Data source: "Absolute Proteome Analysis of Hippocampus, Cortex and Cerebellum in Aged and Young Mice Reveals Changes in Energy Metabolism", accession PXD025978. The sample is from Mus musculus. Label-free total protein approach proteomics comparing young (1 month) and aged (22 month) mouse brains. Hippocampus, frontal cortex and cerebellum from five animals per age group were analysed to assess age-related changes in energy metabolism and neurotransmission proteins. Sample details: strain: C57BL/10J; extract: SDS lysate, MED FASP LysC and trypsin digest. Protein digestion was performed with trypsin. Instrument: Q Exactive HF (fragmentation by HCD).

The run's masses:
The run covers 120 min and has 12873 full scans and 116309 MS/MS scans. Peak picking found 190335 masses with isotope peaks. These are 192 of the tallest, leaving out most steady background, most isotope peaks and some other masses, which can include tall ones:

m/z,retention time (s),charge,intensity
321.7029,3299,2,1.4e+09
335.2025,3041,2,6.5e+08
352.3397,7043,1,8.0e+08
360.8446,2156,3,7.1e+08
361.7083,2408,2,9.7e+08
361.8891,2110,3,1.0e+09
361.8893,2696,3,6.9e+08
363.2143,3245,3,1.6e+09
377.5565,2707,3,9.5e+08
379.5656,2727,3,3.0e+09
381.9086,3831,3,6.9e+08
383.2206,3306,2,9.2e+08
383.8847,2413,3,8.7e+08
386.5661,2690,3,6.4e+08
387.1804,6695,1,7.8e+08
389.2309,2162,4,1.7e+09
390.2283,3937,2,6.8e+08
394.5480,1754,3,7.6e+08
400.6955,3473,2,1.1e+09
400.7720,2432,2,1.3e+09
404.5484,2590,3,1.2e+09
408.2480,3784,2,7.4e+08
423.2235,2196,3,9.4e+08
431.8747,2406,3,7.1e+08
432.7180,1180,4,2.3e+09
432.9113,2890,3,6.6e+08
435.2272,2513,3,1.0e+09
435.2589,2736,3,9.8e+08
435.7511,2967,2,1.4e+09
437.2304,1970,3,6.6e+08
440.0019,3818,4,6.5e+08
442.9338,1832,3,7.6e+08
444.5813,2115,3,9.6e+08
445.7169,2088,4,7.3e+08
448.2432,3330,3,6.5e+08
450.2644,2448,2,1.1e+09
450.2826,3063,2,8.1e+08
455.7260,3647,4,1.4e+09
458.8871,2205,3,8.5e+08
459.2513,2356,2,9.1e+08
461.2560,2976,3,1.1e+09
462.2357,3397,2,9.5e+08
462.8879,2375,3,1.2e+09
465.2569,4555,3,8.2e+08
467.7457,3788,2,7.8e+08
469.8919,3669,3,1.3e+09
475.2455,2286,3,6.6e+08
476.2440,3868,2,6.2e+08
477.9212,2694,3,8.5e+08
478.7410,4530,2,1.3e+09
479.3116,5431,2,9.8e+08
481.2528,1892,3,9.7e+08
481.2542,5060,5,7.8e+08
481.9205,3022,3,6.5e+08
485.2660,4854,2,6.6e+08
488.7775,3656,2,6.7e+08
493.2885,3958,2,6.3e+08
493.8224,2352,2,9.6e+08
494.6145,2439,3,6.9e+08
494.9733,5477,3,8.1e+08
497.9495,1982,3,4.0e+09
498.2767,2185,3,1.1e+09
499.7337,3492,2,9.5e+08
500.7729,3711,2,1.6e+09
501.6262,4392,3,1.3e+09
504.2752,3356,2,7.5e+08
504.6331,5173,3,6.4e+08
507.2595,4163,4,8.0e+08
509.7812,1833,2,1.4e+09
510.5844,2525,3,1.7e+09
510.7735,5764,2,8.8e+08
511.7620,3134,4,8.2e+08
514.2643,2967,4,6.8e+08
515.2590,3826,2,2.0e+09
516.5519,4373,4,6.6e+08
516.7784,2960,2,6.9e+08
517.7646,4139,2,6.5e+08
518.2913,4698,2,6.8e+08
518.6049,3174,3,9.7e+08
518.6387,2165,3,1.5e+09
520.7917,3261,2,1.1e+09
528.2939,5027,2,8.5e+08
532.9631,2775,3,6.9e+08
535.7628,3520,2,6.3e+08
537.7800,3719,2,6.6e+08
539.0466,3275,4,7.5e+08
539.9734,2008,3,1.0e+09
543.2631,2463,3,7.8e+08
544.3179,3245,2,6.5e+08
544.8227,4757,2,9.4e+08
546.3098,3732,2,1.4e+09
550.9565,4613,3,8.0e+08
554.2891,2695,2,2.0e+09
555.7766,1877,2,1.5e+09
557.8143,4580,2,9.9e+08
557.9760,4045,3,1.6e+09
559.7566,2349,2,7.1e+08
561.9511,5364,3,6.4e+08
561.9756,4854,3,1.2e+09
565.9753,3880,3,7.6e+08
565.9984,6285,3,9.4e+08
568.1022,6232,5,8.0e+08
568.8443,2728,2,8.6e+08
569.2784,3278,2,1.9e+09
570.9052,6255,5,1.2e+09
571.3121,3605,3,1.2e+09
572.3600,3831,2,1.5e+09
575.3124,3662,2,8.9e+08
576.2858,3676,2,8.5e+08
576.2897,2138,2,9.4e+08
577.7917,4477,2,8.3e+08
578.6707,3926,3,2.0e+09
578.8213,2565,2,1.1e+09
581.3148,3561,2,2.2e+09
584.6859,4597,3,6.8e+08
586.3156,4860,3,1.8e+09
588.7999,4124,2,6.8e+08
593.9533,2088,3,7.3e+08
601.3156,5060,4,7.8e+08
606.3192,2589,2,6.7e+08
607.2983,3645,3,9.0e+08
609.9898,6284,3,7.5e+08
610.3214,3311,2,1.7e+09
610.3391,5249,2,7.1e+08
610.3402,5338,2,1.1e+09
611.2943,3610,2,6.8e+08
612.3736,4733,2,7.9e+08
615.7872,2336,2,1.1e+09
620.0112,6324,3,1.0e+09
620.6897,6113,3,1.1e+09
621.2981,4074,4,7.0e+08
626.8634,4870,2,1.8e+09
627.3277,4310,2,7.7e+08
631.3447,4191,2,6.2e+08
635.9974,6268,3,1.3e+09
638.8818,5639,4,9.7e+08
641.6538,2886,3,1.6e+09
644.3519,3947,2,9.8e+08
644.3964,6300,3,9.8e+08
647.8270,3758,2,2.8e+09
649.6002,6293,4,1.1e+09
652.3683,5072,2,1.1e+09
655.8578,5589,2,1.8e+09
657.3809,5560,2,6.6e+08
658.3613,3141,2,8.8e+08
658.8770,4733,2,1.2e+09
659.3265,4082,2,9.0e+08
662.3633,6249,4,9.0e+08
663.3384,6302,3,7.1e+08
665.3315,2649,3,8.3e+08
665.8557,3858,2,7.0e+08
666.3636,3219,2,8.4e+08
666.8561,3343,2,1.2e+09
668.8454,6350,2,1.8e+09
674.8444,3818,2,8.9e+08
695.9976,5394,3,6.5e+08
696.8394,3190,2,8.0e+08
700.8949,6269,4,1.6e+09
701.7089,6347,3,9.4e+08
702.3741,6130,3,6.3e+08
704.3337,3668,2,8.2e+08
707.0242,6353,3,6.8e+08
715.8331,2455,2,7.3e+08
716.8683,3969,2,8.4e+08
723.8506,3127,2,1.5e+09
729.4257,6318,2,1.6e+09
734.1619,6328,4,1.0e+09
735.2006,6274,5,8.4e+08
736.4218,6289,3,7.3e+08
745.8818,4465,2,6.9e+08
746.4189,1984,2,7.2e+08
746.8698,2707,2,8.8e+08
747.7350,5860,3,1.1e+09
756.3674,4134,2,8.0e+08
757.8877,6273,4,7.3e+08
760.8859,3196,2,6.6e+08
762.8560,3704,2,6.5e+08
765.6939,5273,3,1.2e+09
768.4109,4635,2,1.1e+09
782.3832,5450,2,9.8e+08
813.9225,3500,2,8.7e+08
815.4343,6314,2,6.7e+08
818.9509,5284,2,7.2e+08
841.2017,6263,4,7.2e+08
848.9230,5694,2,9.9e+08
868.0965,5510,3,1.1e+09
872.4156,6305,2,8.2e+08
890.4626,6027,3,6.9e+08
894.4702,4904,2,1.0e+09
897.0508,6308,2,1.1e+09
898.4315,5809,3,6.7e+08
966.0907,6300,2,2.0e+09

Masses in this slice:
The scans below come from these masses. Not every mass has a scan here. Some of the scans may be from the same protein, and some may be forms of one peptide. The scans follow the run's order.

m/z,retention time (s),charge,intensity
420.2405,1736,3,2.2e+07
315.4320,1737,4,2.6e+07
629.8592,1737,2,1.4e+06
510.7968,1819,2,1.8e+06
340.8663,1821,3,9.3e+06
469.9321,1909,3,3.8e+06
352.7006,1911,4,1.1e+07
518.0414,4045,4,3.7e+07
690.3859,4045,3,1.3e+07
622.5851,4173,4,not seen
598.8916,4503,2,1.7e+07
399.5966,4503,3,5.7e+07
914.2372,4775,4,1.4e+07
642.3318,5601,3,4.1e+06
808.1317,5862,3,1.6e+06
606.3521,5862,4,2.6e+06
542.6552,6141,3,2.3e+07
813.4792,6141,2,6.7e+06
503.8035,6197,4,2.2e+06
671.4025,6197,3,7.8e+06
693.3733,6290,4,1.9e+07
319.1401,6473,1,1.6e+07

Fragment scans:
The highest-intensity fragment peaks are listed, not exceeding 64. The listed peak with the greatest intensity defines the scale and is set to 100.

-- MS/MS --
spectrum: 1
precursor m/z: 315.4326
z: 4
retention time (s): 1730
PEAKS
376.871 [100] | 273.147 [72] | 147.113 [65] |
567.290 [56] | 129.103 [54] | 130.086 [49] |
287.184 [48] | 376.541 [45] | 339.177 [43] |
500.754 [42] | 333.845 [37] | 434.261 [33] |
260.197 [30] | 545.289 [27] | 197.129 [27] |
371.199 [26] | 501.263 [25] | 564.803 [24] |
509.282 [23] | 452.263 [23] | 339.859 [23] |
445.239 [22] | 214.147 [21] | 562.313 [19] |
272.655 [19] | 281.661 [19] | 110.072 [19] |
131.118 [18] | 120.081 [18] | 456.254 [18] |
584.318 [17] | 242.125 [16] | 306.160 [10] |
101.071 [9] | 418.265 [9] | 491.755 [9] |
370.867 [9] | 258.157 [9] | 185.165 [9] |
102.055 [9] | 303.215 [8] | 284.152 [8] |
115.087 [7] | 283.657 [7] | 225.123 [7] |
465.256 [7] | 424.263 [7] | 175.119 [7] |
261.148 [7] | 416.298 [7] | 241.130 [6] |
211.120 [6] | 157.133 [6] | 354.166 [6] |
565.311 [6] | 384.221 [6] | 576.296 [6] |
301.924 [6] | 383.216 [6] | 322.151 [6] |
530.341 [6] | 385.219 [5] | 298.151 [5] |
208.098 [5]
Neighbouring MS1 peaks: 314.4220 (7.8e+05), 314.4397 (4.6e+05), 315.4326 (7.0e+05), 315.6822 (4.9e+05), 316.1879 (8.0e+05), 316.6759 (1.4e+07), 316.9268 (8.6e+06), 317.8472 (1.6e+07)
Interpreted peaks: {"y1 +K": 147.11, "y2 +R": 303.22, "y3 +M": 434.26, "y4 +Q": 562.31, "y4²⁺": 281.66, "y5²⁺ +D": 339.18, "y8²⁺ +ARL": 509.28, "y8³⁺": 339.86, "y1-H2O": 129.10, "y1-NH3": 130.09, "y4-NH3": 545.29, "y4-NH3²⁺": 273.15, "y7-NH3²⁺": 465.26, "y9-NH3²⁺": 564.80, "b2-NH3": 225.12, "b4-NH3": 452.26, "internal RLD": 385.22, "internal ARLD": 456.25, "immonium Q": 101.07}
ID: LQARLDQMRK
Estimated confidence: 99%
From: Cytoplasmic dynein 1 heavy chain 1 (Dync1h1, Q9JHU4)

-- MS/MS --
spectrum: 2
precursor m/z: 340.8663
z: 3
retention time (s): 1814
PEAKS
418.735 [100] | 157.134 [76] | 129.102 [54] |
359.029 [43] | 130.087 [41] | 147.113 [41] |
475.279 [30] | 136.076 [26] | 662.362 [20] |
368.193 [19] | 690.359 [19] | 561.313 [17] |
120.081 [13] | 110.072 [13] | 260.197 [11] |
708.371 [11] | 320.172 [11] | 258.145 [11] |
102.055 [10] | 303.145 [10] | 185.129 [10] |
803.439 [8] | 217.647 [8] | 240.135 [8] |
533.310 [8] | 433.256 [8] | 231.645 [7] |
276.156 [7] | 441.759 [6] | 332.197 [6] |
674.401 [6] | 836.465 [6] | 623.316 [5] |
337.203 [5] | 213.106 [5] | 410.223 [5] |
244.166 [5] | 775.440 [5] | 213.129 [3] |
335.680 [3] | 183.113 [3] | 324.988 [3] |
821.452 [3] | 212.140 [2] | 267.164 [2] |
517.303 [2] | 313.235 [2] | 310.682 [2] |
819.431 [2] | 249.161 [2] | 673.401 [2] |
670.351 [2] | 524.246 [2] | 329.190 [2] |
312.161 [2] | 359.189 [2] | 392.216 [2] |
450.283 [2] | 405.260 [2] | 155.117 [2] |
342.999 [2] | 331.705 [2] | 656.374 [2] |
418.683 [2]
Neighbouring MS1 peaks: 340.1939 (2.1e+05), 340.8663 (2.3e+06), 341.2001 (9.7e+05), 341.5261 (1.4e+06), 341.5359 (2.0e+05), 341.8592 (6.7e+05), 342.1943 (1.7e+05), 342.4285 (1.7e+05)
Interpreted peaks: {"y1 +K": 147.11, "y2 +E": 276.16, "y4 +IQ": 517.30, "y5 +R": 673.40, "y5²⁺": 337.20, "y6 +Y": 836.47, "y6²⁺": 418.74, "y7²⁺ +L": 475.28, "b2 +AL": 185.13, "y1-H2O": 129.10, "y1-NH3": 130.09, "y2-H2O": 258.15, "y5-NH3": 656.37, "y6-NH3": 819.43, "y6-NH3²⁺": 410.22, "a2": 157.13, "internal YR": 320.17, "internal LYR": 433.26, "internal YRIQ": 561.31, "immonium E": 102.06, "immonium Y": 136.08}
ID: ALYRIQEK
Estimated confidence: 98%
From: Cytoplasmic dynein 1 heavy chain 1 (Dync1h1, Q9JHU4) (or a close relative)

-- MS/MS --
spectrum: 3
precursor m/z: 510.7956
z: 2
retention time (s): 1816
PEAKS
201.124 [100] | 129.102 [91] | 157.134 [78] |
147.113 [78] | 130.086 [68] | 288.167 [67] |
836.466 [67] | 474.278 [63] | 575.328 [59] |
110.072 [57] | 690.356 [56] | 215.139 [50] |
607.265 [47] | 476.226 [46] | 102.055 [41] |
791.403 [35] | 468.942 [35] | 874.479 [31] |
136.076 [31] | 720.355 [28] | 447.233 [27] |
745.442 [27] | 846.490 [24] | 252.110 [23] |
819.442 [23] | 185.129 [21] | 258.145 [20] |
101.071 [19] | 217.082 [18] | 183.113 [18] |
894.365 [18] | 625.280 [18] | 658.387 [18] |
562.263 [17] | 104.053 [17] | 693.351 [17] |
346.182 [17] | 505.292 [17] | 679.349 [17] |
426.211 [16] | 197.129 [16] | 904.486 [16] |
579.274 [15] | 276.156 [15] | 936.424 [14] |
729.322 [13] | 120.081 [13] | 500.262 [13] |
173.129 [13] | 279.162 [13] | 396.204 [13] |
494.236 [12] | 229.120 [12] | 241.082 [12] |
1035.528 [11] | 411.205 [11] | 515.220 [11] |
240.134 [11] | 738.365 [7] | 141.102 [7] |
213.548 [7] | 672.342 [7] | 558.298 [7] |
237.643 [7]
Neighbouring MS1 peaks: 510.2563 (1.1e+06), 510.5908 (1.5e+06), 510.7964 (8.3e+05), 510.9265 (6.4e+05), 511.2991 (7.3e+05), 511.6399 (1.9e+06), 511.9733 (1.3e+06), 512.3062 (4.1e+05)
The same neutral mass as scan 2, in a different charge state and at about the same time. The peaks in common include that scan's b2, y1, y2 and y6.
Interpreted peaks: {"y1 +K": 147.11, "y2 +E": 276.16, "y6": 836.47, "b2 +AL": 185.13, "b6": 745.44, "b7 +E": 874.48, "y1-H2O": 129.10, "y1-NH3": 130.09, "y2-H2O": 258.15, "y6-NH3": 819.44, "a2": 157.13, "a7": 846.49, "immonium Q": 101.07, "immonium E": 102.06, "immonium Y": 136.08}
ID: ALYRIQEK
Estimated confidence: 80%
From: Cytoplasmic dynein 1 heavy chain 1 (Dync1h1, Q9JHU4) (or a close relative), if the peptide is right

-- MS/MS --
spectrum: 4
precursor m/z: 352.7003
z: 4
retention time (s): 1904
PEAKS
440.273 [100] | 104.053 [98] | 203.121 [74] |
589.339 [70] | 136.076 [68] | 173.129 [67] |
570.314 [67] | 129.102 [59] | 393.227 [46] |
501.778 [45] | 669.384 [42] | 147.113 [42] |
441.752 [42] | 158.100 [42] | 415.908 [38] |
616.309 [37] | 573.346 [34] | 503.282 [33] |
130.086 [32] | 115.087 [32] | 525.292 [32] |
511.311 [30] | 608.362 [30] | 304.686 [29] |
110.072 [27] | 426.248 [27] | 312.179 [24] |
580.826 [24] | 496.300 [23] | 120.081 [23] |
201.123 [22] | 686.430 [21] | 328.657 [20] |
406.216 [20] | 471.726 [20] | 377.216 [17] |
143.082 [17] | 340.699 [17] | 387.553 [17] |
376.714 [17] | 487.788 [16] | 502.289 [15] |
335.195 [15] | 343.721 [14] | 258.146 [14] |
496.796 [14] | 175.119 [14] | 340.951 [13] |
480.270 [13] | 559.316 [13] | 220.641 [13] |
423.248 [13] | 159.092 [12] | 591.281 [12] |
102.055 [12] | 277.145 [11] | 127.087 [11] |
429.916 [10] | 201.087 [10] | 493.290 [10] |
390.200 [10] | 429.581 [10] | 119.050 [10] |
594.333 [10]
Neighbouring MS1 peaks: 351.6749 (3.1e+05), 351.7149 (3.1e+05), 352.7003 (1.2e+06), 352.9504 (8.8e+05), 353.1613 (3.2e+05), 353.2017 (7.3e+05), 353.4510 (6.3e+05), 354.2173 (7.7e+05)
Interpreted peaks: {"y1 +K": 147.11, "y3 +HR": 440.27, "y3²⁺": 220.64, "y4 +A": 511.31, "y5 +P": 608.36, "y5²⁺": 304.69, "y8²⁺ +RIN": 496.30, "y9²⁺ +W": 589.34, "y9³⁺": 393.23, "y10³⁺ +V": 426.25, "y1-H2O": 129.10, "y1-NH3": 130.09, "y3-NH3": 423.25, "y8-NH3²⁺": 487.79, "y9-NH3²⁺": 580.83, "a2": 203.12, "internal WRIN": 570.31, "immonium M": 104.05, "immonium H": 110.07, "immonium W": 159.09}
ID: MVWRINPAHRK
Estimated confidence: 99%
From: Cytoplasmic dynein 1 heavy chain 1 (Dync1h1, Q9JHU4)

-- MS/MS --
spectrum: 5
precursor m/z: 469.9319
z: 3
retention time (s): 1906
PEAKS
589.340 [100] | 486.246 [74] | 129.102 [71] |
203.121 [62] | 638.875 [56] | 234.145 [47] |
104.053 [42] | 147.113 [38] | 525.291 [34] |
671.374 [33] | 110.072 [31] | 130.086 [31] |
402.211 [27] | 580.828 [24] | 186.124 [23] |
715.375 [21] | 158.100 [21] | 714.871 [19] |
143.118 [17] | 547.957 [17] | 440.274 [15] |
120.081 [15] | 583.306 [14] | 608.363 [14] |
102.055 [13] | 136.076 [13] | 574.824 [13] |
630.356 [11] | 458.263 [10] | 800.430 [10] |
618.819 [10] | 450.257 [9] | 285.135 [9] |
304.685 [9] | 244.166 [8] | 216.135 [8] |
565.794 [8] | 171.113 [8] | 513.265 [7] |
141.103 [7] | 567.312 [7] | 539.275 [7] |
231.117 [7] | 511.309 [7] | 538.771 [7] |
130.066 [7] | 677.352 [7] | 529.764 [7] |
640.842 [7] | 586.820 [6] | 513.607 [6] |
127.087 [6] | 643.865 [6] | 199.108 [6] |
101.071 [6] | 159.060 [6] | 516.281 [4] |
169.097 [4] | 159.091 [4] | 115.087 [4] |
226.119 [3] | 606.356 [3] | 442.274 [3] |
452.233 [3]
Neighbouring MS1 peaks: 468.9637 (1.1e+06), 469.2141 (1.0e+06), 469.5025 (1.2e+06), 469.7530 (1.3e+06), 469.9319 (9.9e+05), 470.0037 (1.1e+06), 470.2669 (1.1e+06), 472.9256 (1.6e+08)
Same neutral mass as scan 4, in a different charge state and at about the same time. Recurring here: that scan's y1, y3, y4, y5, y5²⁺ and y9²⁺.
Interpreted peaks: {"y1 +K": 147.11, "y3 +HR": 440.27, "y4 +A": 511.31, "y5 +P": 608.36, "y5²⁺": 304.69, "y9²⁺": 589.34, "y10²⁺ +V": 638.88, "b2 +MV": 231.12, "b6": 800.43, "y1-H2O": 129.10, "y1-NH3": 130.09, "y9-NH3²⁺": 580.83, "y10-NH3²⁺": 630.36, "a2": 203.12, "internal PA-CO": 141.10, "internal PA": 169.10, "immonium M": 104.05, "immonium H": 110.07, "immonium W": 159.09}
ID: MVWRINPAHRK
Estimated confidence: 99%
From: Cytoplasmic dynein 1 heavy chain 1 (Dync1h1, Q9JHU4)

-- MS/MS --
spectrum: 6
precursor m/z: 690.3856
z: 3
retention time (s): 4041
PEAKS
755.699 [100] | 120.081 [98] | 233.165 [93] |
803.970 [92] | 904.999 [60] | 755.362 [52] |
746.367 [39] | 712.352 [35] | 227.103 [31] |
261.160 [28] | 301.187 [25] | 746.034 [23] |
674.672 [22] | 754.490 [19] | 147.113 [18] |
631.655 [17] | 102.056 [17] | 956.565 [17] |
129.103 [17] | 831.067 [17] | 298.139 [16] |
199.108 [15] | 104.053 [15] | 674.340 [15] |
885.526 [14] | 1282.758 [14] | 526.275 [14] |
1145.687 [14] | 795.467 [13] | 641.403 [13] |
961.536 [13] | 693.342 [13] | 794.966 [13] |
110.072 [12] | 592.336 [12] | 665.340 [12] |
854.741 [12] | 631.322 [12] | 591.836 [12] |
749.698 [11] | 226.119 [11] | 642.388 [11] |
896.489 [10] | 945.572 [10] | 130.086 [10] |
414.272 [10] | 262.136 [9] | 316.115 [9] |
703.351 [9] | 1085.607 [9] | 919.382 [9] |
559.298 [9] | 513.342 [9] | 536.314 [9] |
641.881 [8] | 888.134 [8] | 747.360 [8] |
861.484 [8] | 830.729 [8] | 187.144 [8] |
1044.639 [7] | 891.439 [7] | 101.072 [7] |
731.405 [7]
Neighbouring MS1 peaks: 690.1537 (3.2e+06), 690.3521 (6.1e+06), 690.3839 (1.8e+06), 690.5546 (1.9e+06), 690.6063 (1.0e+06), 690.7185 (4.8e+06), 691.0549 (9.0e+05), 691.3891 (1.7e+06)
Interpreted peaks: {"y1 +K": 147.11, "y8": 945.57, "y9 +V": 1044.64, "y10 +T": 1145.69, "y11 +H": 1282.76, "y11²⁺": 641.88, "y14²⁺ +PQV": 803.97, "y15²⁺ +D": 861.48, "y16²⁺ +S": 905.00, "y17²⁺ +L": 961.54, "b2 +FL": 261.16, "y1-H2O": 129.10, "y1-NH3": 130.09, "y14-H2O²⁺": 794.97, "y14-NH3²⁺": 795.47, "a2": 233.17, "internal PQ": 226.12, "immonium Q": 101.07, "immonium E": 102.06, "immonium H": 110.07, "immonium F": 120.08, "y11²⁺ iso1": 642.39}
ID: FLSDPQVHTVLVERSTLK
Estimated confidence: 99%
From: Cytoplasmic dynein 1 heavy chain 1 (Dync1h1, Q9JHU4)

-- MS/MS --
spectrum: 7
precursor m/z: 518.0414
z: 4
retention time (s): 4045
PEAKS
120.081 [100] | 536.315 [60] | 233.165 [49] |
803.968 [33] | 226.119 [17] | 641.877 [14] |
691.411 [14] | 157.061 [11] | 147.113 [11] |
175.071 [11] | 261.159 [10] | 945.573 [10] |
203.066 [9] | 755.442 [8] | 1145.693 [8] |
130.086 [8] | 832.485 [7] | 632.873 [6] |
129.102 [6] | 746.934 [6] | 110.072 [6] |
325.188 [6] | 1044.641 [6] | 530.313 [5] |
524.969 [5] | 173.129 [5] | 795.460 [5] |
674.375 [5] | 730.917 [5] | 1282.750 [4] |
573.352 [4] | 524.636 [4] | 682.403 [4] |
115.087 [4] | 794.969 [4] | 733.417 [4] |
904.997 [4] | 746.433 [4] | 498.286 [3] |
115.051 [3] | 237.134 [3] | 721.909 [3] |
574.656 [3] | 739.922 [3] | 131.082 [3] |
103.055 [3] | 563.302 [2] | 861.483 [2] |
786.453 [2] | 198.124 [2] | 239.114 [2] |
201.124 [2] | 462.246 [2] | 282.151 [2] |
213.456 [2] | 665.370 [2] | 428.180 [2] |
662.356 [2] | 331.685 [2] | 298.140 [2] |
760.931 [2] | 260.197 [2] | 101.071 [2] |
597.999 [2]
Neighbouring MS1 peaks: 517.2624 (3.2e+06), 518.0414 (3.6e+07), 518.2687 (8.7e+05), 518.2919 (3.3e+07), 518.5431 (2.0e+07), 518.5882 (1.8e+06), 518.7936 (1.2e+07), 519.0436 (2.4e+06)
The same neutral mass as scan 6, at another charge and at about the same time. The peaks in common include that scan's y8, y9, y10, y11, y11²⁺, y14²⁺, y15²⁺ and y16²⁺.
Interpreted peaks: {"y1 +K": 147.11, "y2 +L": 260.20, "y6": 733.42, "y7 +V": 832.49, "y8 +L": 945.57, "y9 +V": 1044.64, "y10 +T": 1145.69, "y10²⁺": 573.35, "y11 +H": 1282.75, "y11²⁺": 641.88, "y12²⁺ +V": 691.41, "y13²⁺ +Q": 755.44, "y14²⁺ +P": 803.97, "y14³⁺": 536.32, "y15²⁺ +D": 861.48, "y15³⁺": 574.66, "y16²⁺ +S": 905.00, "b2 +FL": 261.16, "y1-H2O": 129.10, "y1-NH3": 130.09, "y11-H2O²⁺": 632.87, "y12-H2O²⁺": 682.40, "y13-H2O²⁺": 746.43, "y13-NH3²⁺": 746.93, "y14-H2O²⁺": 794.97, "y14-NH3²⁺": 795.46, "a2": 233.17, "internal LS-CO": 173.13, "internal SD-CO": 175.07, "internal PQ-CO": 198.12, "internal LS": 201.12, "internal SD": 203.07, "internal PQ": 226.12, "internal VH": 237.13, "internal HT": 239.11, "internal PQV": 325.19, "internal SDPQ": 428.18, "internal PQVH": 462.25, "immonium Q": 101.07, "immonium H": 110.07, "immonium F": 120.08}
ID: FLSDPQVHTVLVERSTLK
Estimated confidence: 99%
From: Cytoplasmic dynein 1 heavy chain 1 (Dync1h1, Q9JHU4)

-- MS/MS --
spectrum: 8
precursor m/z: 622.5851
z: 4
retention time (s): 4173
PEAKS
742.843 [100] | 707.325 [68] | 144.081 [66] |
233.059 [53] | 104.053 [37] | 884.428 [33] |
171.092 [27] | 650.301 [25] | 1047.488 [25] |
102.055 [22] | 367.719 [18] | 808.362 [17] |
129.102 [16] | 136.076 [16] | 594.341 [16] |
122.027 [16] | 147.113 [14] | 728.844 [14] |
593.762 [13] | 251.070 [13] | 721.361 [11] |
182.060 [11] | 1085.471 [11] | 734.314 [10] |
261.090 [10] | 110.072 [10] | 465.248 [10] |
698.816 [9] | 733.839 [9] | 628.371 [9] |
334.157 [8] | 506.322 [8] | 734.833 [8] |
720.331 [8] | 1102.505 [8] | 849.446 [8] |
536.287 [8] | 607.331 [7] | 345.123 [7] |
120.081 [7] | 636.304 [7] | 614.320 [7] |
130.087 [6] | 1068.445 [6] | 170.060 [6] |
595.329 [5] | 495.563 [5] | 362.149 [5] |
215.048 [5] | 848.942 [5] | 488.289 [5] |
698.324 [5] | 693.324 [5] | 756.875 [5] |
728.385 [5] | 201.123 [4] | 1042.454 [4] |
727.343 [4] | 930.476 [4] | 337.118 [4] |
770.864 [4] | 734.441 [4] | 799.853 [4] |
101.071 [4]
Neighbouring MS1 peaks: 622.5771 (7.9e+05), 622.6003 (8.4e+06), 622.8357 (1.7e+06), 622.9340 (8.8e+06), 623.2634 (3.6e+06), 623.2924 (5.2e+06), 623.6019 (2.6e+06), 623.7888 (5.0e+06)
Interpreted peaks: {"y1 +K": 147.11, "y6": 628.37, "y11²⁺": 614.32, "y14²⁺ +VGE": 756.88, "b4": 506.32, "b6 +LD": 734.44, "b6²⁺": 367.72, "b8²⁺ +IQ": 488.29, "b15²⁺": 848.94, "b16²⁺ +Y": 930.48, "y1-H2O": 129.10, "y1-NH3": 130.09, "y2-NH3": 201.12, "y13-H2O²⁺": 698.32, "y13-NH3²⁺": 698.82, "immonium Q": 101.07, "immonium E": 102.06, "immonium H": 110.07, "immonium Y": 136.08, "b15²⁺ iso1": 849.45}
ID: LRVHLDIQVGEHANNYPEIAAK
Estimated confidence: 90%
From: Transmembrane emp24 domain-containing protein 4 (Tmed4, Q8R1V4)

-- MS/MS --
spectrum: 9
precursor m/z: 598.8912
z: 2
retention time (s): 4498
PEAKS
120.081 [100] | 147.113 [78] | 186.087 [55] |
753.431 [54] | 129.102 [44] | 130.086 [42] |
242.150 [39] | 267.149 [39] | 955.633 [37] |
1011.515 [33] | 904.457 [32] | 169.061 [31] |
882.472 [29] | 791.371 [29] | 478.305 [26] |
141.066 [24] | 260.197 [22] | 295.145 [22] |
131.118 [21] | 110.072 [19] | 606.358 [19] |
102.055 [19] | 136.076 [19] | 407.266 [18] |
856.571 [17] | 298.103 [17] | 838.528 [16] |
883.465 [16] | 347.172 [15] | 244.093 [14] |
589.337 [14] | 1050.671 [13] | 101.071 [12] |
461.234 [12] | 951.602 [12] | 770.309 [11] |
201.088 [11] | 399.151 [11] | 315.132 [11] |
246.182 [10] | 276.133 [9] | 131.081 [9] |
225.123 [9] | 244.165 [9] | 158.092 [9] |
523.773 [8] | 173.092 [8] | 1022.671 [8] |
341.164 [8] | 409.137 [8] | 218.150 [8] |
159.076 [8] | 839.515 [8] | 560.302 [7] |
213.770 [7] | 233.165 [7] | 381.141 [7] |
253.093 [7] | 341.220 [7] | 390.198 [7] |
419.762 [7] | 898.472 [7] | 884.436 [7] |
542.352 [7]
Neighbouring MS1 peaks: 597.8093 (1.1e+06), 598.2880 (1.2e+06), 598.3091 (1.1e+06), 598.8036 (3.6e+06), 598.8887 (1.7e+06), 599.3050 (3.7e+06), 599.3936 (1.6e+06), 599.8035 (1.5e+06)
Interpreted peaks: {"y1 +K": 147.11, "y2 +V": 246.18, "y7": 856.57, "y8 +V": 955.63, "y9²⁺ +Q": 542.35, "b2 +LQ": 242.15, "b3 +V": 341.22, "b7": 838.53, "b7²⁺": 419.76, "b8 +I": 951.60, "b9 +V": 1050.67, "y1-H2O": 129.10, "y1-NH3": 130.09, "b2-NH3": 225.12, "a9": 1022.67, "immonium Q": 101.07}
ID: LQVLLRDIVK
Estimated confidence: 99%
From: Cytoplasmic dynein 1 heavy chain 1 (Dync1h1, Q9JHU4)
Another precursor seems to contribute: ANEEFQAFLK (2+), giving b2 186.09, y2 260.20, b3 315.13, y3 407.27, y4 478.31, y6 753.43, y7 882.47, y8 1011.52

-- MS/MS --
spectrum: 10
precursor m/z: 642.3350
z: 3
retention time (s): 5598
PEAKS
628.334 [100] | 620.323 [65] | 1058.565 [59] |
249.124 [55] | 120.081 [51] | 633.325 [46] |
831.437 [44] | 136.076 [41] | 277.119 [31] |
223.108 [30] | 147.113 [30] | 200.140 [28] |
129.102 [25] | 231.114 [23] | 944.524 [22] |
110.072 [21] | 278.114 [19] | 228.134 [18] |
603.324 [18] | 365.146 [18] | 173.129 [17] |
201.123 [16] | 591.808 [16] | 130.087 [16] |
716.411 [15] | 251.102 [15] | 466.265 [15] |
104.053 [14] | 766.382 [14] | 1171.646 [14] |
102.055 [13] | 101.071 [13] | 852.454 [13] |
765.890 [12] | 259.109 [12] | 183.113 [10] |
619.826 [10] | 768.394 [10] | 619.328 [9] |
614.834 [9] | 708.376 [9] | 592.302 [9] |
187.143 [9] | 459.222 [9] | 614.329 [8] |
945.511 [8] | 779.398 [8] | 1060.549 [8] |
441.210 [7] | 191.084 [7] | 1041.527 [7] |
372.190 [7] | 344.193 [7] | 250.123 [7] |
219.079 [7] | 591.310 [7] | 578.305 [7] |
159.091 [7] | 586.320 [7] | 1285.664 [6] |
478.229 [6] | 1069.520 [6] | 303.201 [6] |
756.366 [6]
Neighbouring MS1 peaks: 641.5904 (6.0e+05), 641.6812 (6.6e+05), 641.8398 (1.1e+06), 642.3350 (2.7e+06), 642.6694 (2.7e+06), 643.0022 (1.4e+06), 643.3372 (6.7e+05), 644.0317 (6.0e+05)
Interpreted peaks: {"y1 +K": 147.11, "y3 +GV": 303.20, "y4 +Y": 466.27, "y5 +H": 603.32, "y6 +I": 716.41, "y7 +D": 831.44, "y8 +I": 944.52, "y9 +N": 1058.57, "y10 +I": 1171.65, "y10²⁺": 586.32, "y13²⁺ +SYN": 768.39, "b2 +EF": 277.12, "y1-H2O": 129.10, "y1-NH3": 130.09, "y9-NH3": 1041.53, "b2-H2O": 259.11, "b3-H2O": 372.19, "b4-H2O": 459.22, "a1": 102.06, "a2": 249.12, "internal IS-CO": 173.13, "internal IS-H2O": 183.11, "internal NI-CO": 200.14, "internal IS": 201.12, "internal SY-CO": 223.11, "internal NI": 228.13, "internal SY": 251.10, "internal YN": 278.11, "internal SYN": 365.15, "internal ISYN": 478.23, "immonium H": 110.07, "immonium F": 120.08, "immonium Y": 136.08}
ID: EFISYNINIDIHYGVK
Estimated confidence: 99%
From: Cytoplasmic dynein 1 heavy chain 1 (Dync1h1, Q9JHU4)

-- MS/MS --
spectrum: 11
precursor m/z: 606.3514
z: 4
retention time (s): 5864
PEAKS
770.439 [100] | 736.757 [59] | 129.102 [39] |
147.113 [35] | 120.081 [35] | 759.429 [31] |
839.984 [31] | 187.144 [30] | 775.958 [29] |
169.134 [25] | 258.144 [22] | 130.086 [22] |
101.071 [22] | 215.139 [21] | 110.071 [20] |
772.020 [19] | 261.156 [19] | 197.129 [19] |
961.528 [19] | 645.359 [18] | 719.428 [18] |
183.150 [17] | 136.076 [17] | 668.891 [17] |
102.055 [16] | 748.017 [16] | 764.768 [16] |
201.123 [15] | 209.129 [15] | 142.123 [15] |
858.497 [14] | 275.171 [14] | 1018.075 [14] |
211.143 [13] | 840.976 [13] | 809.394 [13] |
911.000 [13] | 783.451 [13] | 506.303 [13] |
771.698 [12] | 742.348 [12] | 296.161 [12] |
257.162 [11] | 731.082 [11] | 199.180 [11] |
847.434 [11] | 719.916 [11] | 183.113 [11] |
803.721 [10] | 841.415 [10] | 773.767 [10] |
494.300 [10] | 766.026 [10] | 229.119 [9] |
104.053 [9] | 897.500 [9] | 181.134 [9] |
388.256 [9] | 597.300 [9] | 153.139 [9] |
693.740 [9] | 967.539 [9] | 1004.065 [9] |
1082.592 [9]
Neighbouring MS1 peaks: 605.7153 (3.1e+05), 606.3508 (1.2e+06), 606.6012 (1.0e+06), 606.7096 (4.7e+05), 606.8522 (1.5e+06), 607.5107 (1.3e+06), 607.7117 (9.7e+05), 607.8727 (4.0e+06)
Interpreted peaks: {"y1 +K": 147.11, "y2 +Q": 275.17, "y3 +I": 388.26, "y5 +EQ": 645.36, "y17³⁺": 693.74, "y18³⁺ +E": 736.76, "y19³⁺ +T": 770.44, "b2 +LT": 215.14, "b13²⁺": 775.96, "b14²⁺ +Q": 839.98, "b17²⁺ +VEQ": 1018.08, "b19³⁺ +IQ": 759.43, "y1-H2O": 129.10, "y1-NH3": 130.09, "y2-H2O": 257.16, "y2-NH3": 258.14, "y9-H2O": 1082.59, "b2-H2O": 197.13, "a2": 187.14, "internal LD-CO": 201.12, "internal LD": 229.12, "immonium Q": 101.07, "immonium E": 102.06}
ID: LTELQLRARQLLDQVEQIQK
Estimated confidence: 90%
From: Transmembrane emp24 domain-containing protein 4 (Tmed4, Q8R1V4)

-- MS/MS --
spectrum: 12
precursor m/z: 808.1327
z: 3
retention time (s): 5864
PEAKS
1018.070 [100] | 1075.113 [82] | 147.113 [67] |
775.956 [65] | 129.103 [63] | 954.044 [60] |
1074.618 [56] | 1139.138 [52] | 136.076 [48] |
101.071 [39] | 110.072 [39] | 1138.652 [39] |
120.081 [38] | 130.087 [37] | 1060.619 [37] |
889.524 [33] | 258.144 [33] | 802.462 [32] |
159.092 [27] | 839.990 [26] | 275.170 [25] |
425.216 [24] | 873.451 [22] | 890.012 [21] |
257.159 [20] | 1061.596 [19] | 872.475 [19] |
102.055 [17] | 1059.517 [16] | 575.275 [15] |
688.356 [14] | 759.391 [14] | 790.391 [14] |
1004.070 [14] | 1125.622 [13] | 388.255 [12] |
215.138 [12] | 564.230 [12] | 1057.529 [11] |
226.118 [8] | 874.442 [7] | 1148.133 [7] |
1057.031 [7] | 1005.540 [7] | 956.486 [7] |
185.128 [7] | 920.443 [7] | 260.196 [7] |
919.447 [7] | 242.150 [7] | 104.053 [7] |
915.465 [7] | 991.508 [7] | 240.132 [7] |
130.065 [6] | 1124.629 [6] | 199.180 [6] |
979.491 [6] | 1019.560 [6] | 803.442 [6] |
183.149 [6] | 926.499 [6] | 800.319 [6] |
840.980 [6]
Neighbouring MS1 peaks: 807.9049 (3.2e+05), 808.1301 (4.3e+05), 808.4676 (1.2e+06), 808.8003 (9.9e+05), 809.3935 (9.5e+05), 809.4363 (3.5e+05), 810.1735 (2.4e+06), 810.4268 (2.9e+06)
The same neutral mass as scan 11, in a different charge state and at about the same time. Shared peaks include that scan's b2, b13²⁺, b14²⁺, b17²⁺, y1, y2 and y3.
Interpreted peaks: {"y1 +K": 147.11, "y2 +Q": 275.17, "y3 +I": 388.26, "y7": 872.48, "b2 +LT": 215.14, "b13²⁺": 775.96, "b14²⁺ +Q": 839.99, "b15²⁺ +V": 889.52, "b16²⁺ +E": 954.04, "b17²⁺ +Q": 1018.07, "b18²⁺ +I": 1074.62, "b19²⁺ +Q": 1138.65, "y1-H2O": 129.10, "y1-NH3": 130.09, "y2-H2O": 257.16, "y2-NH3": 258.14, "p-NH3³⁺": 802.46, "internal LQ": 242.15, "immonium Q": 101.07, "immonium E": 102.06, "b18²⁺ iso1": 1075.11}
ID: LTELQLRARQLLDQVEQIQK
Estimated confidence: 90%
From: Transmembrane emp24 domain-containing protein 4 (Tmed4, Q8R1V4)

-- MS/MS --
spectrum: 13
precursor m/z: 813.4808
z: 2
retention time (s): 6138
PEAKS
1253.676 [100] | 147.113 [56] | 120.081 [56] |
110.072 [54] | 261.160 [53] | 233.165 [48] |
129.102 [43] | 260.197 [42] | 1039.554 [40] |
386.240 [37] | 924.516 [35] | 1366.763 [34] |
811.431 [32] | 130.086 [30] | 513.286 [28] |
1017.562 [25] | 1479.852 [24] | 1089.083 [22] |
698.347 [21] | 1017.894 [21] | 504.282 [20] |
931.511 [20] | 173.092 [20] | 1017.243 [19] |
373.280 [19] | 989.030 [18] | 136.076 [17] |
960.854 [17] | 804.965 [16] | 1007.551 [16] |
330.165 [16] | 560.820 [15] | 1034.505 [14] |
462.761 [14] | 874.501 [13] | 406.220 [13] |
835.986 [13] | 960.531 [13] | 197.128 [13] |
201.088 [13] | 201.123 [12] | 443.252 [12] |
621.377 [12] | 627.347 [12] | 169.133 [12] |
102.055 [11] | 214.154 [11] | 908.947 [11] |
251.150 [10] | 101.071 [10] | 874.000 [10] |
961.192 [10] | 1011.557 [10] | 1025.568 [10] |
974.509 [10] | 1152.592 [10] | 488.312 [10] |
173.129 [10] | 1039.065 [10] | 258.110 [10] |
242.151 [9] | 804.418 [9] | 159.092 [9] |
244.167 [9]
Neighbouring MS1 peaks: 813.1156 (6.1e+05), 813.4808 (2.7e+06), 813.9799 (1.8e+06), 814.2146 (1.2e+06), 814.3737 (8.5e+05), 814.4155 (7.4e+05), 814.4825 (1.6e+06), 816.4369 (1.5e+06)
Interpreted peaks: {"y1 +K": 147.11, "y2 +L": 260.20, "y3 +I": 373.28, "y4 +D": 488.31, "b6": 698.35, "b7 +L": 811.43, "b7²⁺": 406.22, "b8 +L": 924.52, "b8²⁺": 462.76, "b9 +T": 1025.57, "b9²⁺": 513.29, "b11 +LD": 1253.68, "b11²⁺": 627.35, "b12 +I": 1366.76, "b13 +L": 1479.85, "y1-H2O": 129.10, "y1-NH3": 130.09, "b9-H2O": 1007.55, "b9-H2O²⁺": 504.28, "b10-H2O²⁺": 560.82, "p-NH3²⁺": 804.97, "internal TLD": 330.17, "internal LTLD": 443.25, "immonium E": 102.06}
ID: RESPEVLLTLDILK
Estimated confidence: 99%
From: Cytoplasmic dynein 1 heavy chain 1 (Dync1h1, Q9JHU4)

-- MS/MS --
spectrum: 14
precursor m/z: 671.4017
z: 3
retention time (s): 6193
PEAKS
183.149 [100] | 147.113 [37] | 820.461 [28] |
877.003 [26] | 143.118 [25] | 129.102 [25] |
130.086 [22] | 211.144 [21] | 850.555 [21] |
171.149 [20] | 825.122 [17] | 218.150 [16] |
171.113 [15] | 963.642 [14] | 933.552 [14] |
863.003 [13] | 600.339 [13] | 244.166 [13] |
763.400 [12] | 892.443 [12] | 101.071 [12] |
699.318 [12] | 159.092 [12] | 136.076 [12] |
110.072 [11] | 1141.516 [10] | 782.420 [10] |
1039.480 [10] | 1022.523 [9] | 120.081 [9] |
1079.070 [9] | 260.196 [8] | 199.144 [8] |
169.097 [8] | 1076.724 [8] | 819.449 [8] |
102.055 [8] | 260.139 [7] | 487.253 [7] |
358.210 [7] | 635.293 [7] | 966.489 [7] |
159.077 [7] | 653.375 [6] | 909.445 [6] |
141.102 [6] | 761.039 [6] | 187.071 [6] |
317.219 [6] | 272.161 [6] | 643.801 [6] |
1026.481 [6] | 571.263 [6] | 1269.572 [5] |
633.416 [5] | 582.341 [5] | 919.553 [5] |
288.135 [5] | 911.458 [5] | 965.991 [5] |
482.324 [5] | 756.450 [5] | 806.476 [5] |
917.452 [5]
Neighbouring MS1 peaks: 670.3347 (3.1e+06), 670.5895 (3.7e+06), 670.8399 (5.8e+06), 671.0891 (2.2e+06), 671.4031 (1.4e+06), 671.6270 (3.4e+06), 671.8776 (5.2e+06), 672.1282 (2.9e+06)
Interpreted peaks: {"y1 +K": 147.11, "y2 +L": 260.20, "b15²⁺": 820.46, "b16²⁺ +L": 877.00, "b17²⁺ +L": 933.55, "y1-H2O": 129.10, "y1-NH3": 130.09, "immonium Q": 101.07, "immonium E": 102.06}
ID: ALRLVEAISRDLSSQLLK
Estimated confidence: 60%
From: Cytoplasmic dynein 1 heavy chain 1 (Dync1h1, Q9JHU4), if the peptide is right
Another precursor seems to contribute: GITWGEDTLM[Oxidation]EYLENPK (3+), giving b2 171.11, y2 244.17, b3 272.16, y3 358.21, y4 487.25, y5 600.34, y6 763.40, y7 892.44, y8 1039.48

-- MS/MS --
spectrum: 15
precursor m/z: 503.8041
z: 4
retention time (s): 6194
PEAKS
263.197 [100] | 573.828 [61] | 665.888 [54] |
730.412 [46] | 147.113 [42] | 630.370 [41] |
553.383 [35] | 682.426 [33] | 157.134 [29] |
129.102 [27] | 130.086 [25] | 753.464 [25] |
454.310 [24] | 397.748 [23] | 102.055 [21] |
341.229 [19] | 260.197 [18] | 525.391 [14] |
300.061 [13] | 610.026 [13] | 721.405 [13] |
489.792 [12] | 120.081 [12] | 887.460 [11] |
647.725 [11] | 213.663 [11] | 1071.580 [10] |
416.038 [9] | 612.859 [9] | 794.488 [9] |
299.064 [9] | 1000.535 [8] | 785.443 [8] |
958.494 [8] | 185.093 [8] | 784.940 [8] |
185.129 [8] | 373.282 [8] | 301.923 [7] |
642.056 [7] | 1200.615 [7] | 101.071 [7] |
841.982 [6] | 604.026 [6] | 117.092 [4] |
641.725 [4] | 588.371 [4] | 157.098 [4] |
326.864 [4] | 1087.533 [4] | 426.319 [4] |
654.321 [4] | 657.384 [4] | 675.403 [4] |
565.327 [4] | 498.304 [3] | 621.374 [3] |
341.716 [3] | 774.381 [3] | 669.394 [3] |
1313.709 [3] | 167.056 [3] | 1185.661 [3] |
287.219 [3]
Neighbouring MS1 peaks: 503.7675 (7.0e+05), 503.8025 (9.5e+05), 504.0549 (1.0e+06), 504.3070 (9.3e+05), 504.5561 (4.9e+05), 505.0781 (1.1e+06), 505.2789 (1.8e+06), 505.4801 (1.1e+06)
Interpreted peaks: {"y1 +K": 147.11, "y2 +L": 260.20, "y3 +L": 373.28, "y5 +SQ": 588.37, "y6 +S": 675.40, "y10²⁺": 573.83, "y11²⁺ +I": 630.37, "y12²⁺ +A": 665.89, "y13²⁺ +E": 730.41, "y16³⁺ +RLV": 610.03, "y17³⁺ +L": 647.73, "b2 +AL": 185.13, "b3 +R": 341.23, "b4 +L": 454.31, "b5 +V": 553.38, "b6 +E": 682.43, "b6²⁺": 341.72, "b7 +A": 753.46, "b11²⁺": 612.86, "b12²⁺ +L": 669.39, "y1-H2O": 129.10, "y1-NH3": 130.09, "y13-H2O²⁺": 721.41, "a2": 157.13, "a4": 426.32, "a5": 525.39, "internal RLVE": 498.30, "immonium Q": 101.07, "immonium E": 102.06}
ID: ALRLVEAISRDLSSQLLK
Estimated confidence: 99%
From: Cytoplasmic dynein 1 heavy chain 1 (Dync1h1, Q9JHU4)

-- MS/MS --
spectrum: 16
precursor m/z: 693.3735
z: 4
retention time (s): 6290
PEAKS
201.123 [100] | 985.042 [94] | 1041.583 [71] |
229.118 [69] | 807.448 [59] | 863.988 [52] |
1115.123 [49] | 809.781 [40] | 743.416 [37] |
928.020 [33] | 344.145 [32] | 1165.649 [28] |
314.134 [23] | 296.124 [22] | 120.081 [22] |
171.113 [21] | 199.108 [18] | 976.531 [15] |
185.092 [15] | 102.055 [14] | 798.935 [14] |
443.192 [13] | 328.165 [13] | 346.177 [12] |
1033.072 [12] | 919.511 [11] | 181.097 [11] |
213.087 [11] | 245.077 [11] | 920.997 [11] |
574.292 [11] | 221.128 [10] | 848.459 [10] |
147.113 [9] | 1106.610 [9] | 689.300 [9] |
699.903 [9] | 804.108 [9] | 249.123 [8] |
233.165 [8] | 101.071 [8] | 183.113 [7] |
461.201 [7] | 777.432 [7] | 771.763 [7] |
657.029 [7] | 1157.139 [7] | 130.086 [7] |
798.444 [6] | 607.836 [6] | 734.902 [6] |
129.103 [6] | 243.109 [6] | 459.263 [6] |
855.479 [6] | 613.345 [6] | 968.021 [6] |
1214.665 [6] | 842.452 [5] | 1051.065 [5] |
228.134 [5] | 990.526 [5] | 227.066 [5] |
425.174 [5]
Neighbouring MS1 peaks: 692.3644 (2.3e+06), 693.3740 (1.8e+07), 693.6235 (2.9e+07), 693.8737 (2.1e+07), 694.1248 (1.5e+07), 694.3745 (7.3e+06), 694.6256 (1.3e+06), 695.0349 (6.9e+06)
Interpreted peaks: {"y1 +K": 147.11, "y11²⁺": 699.90, "y12²⁺ +S": 743.42, "y13²⁺ +Q": 807.45, "y14²⁺ +L": 863.99, "y15²⁺ +Q": 928.02, "y16²⁺ +N": 985.04, "y16³⁺": 657.03, "y17²⁺ +L": 1041.58, "y18²⁺ +F": 1115.12, "y19²⁺ +T": 1165.65, "y19³⁺": 777.43, "y20³⁺ +P": 809.78, "b2 +VE": 229.12, "b3 +D": 344.15, "y1-H2O": 129.10, "y1-NH3": 130.09, "y9-NH3²⁺": 613.35, "y12-NH3²⁺": 734.90, "y13-H2O²⁺": 798.44, "y13-NH3²⁺": 798.94, "y14-NH3²⁺": 855.48, "y15-NH3²⁺": 919.51, "y16-NH3²⁺": 976.53, "y17-NH3²⁺": 1033.07, "y18-NH3²⁺": 1106.61, "a2": 201.12, "internal PT-CO": 171.11, "internal PT-H2O": 181.10, "internal DP-CO": 185.09, "internal PT": 199.11, "internal DP": 213.09, "internal TF-CO": 221.13, "internal ED-H2O": 227.07, "internal LN": 228.13, "internal NQ": 243.11, "internal ED": 245.08, "internal TF": 249.12, "internal DPT-H2O": 296.12, "internal DPT": 314.13, "internal PTF-H2O": 328.17, "internal PTF": 346.18, "internal PTFL": 459.26, "internal DPTF": 461.20, "immonium Q": 101.07, "immonium E": 102.06, "immonium F": 120.08}
ID: VEDPTFLNQLQSGVNRWIREIQK
Estimated confidence: 99%
From: Cytoplasmic dynein 1 heavy chain 1 (Dync1h1, Q9JHU4)

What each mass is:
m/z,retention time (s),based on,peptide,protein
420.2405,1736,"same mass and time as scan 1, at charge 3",LQARLDQMRK,Dync1h1
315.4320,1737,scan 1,LQARLDQMRK,Dync1h1
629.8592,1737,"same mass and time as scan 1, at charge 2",LQARLDQMRK,Dync1h1
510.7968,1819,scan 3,ALYRIQEK (uncertain),"Dync1h1 (or a close relative), if the peptide is right"
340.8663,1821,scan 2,ALYRIQEK,Dync1h1 (or a close relative)
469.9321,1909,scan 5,MVWRINPAHRK,Dync1h1
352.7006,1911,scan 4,MVWRINPAHRK,Dync1h1
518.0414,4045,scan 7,FLSDPQVHTVLVERSTLK,Dync1h1
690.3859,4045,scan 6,FLSDPQVHTVLVERSTLK,Dync1h1
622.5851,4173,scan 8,LRVHLDIQVGEHANNYPEIAAK,Tmed4
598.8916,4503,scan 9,LQVLLRDIVK,Dync1h1
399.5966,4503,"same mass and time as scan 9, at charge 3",LQVLLRDIVK,Dync1h1
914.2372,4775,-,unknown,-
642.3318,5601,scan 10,EFISYNINIDIHYGVK,Dync1h1
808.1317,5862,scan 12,LTELQLRARQLLDQVEQIQK,Tmed4
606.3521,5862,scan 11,LTELQLRARQLLDQVEQIQK,Tmed4
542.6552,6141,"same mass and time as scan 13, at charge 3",RESPEVLLTLDILK,Dync1h1
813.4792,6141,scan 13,RESPEVLLTLDILK,Dync1h1
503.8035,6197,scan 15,ALRLVEAISRDLSSQLLK,Dync1h1
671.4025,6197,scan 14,ALRLVEAISRDLSSQLLK (uncertain),"Dync1h1, if the peptide is right"
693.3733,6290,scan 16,VEDPTFLNQLQSGVNRWIREIQK,Dync1h1
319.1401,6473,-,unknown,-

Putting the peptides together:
- Scans 1, 2, 4, 5, 6, 7, 9, 10, 13, 15 and 16: 9 peptides of Cytoplasmic dynein 1 heavy chain 1 (Dync1h1, Q9JHU4). These scans cover residues 66-83, 95-110, 234-256, 282-303, 375-392, 428-437 and 446-466 of its 4644 residues. 1 of the peptides could also come from a close relative. Scans 3 and 14 may belong here too.
- Scans 8, 11 and 12: 2 peptides of Transmembrane emp24 domain-containing protein 4 (Tmed4, Q8R1V4). These scans cover residues 129-150 and 153-172 of its 227 residues.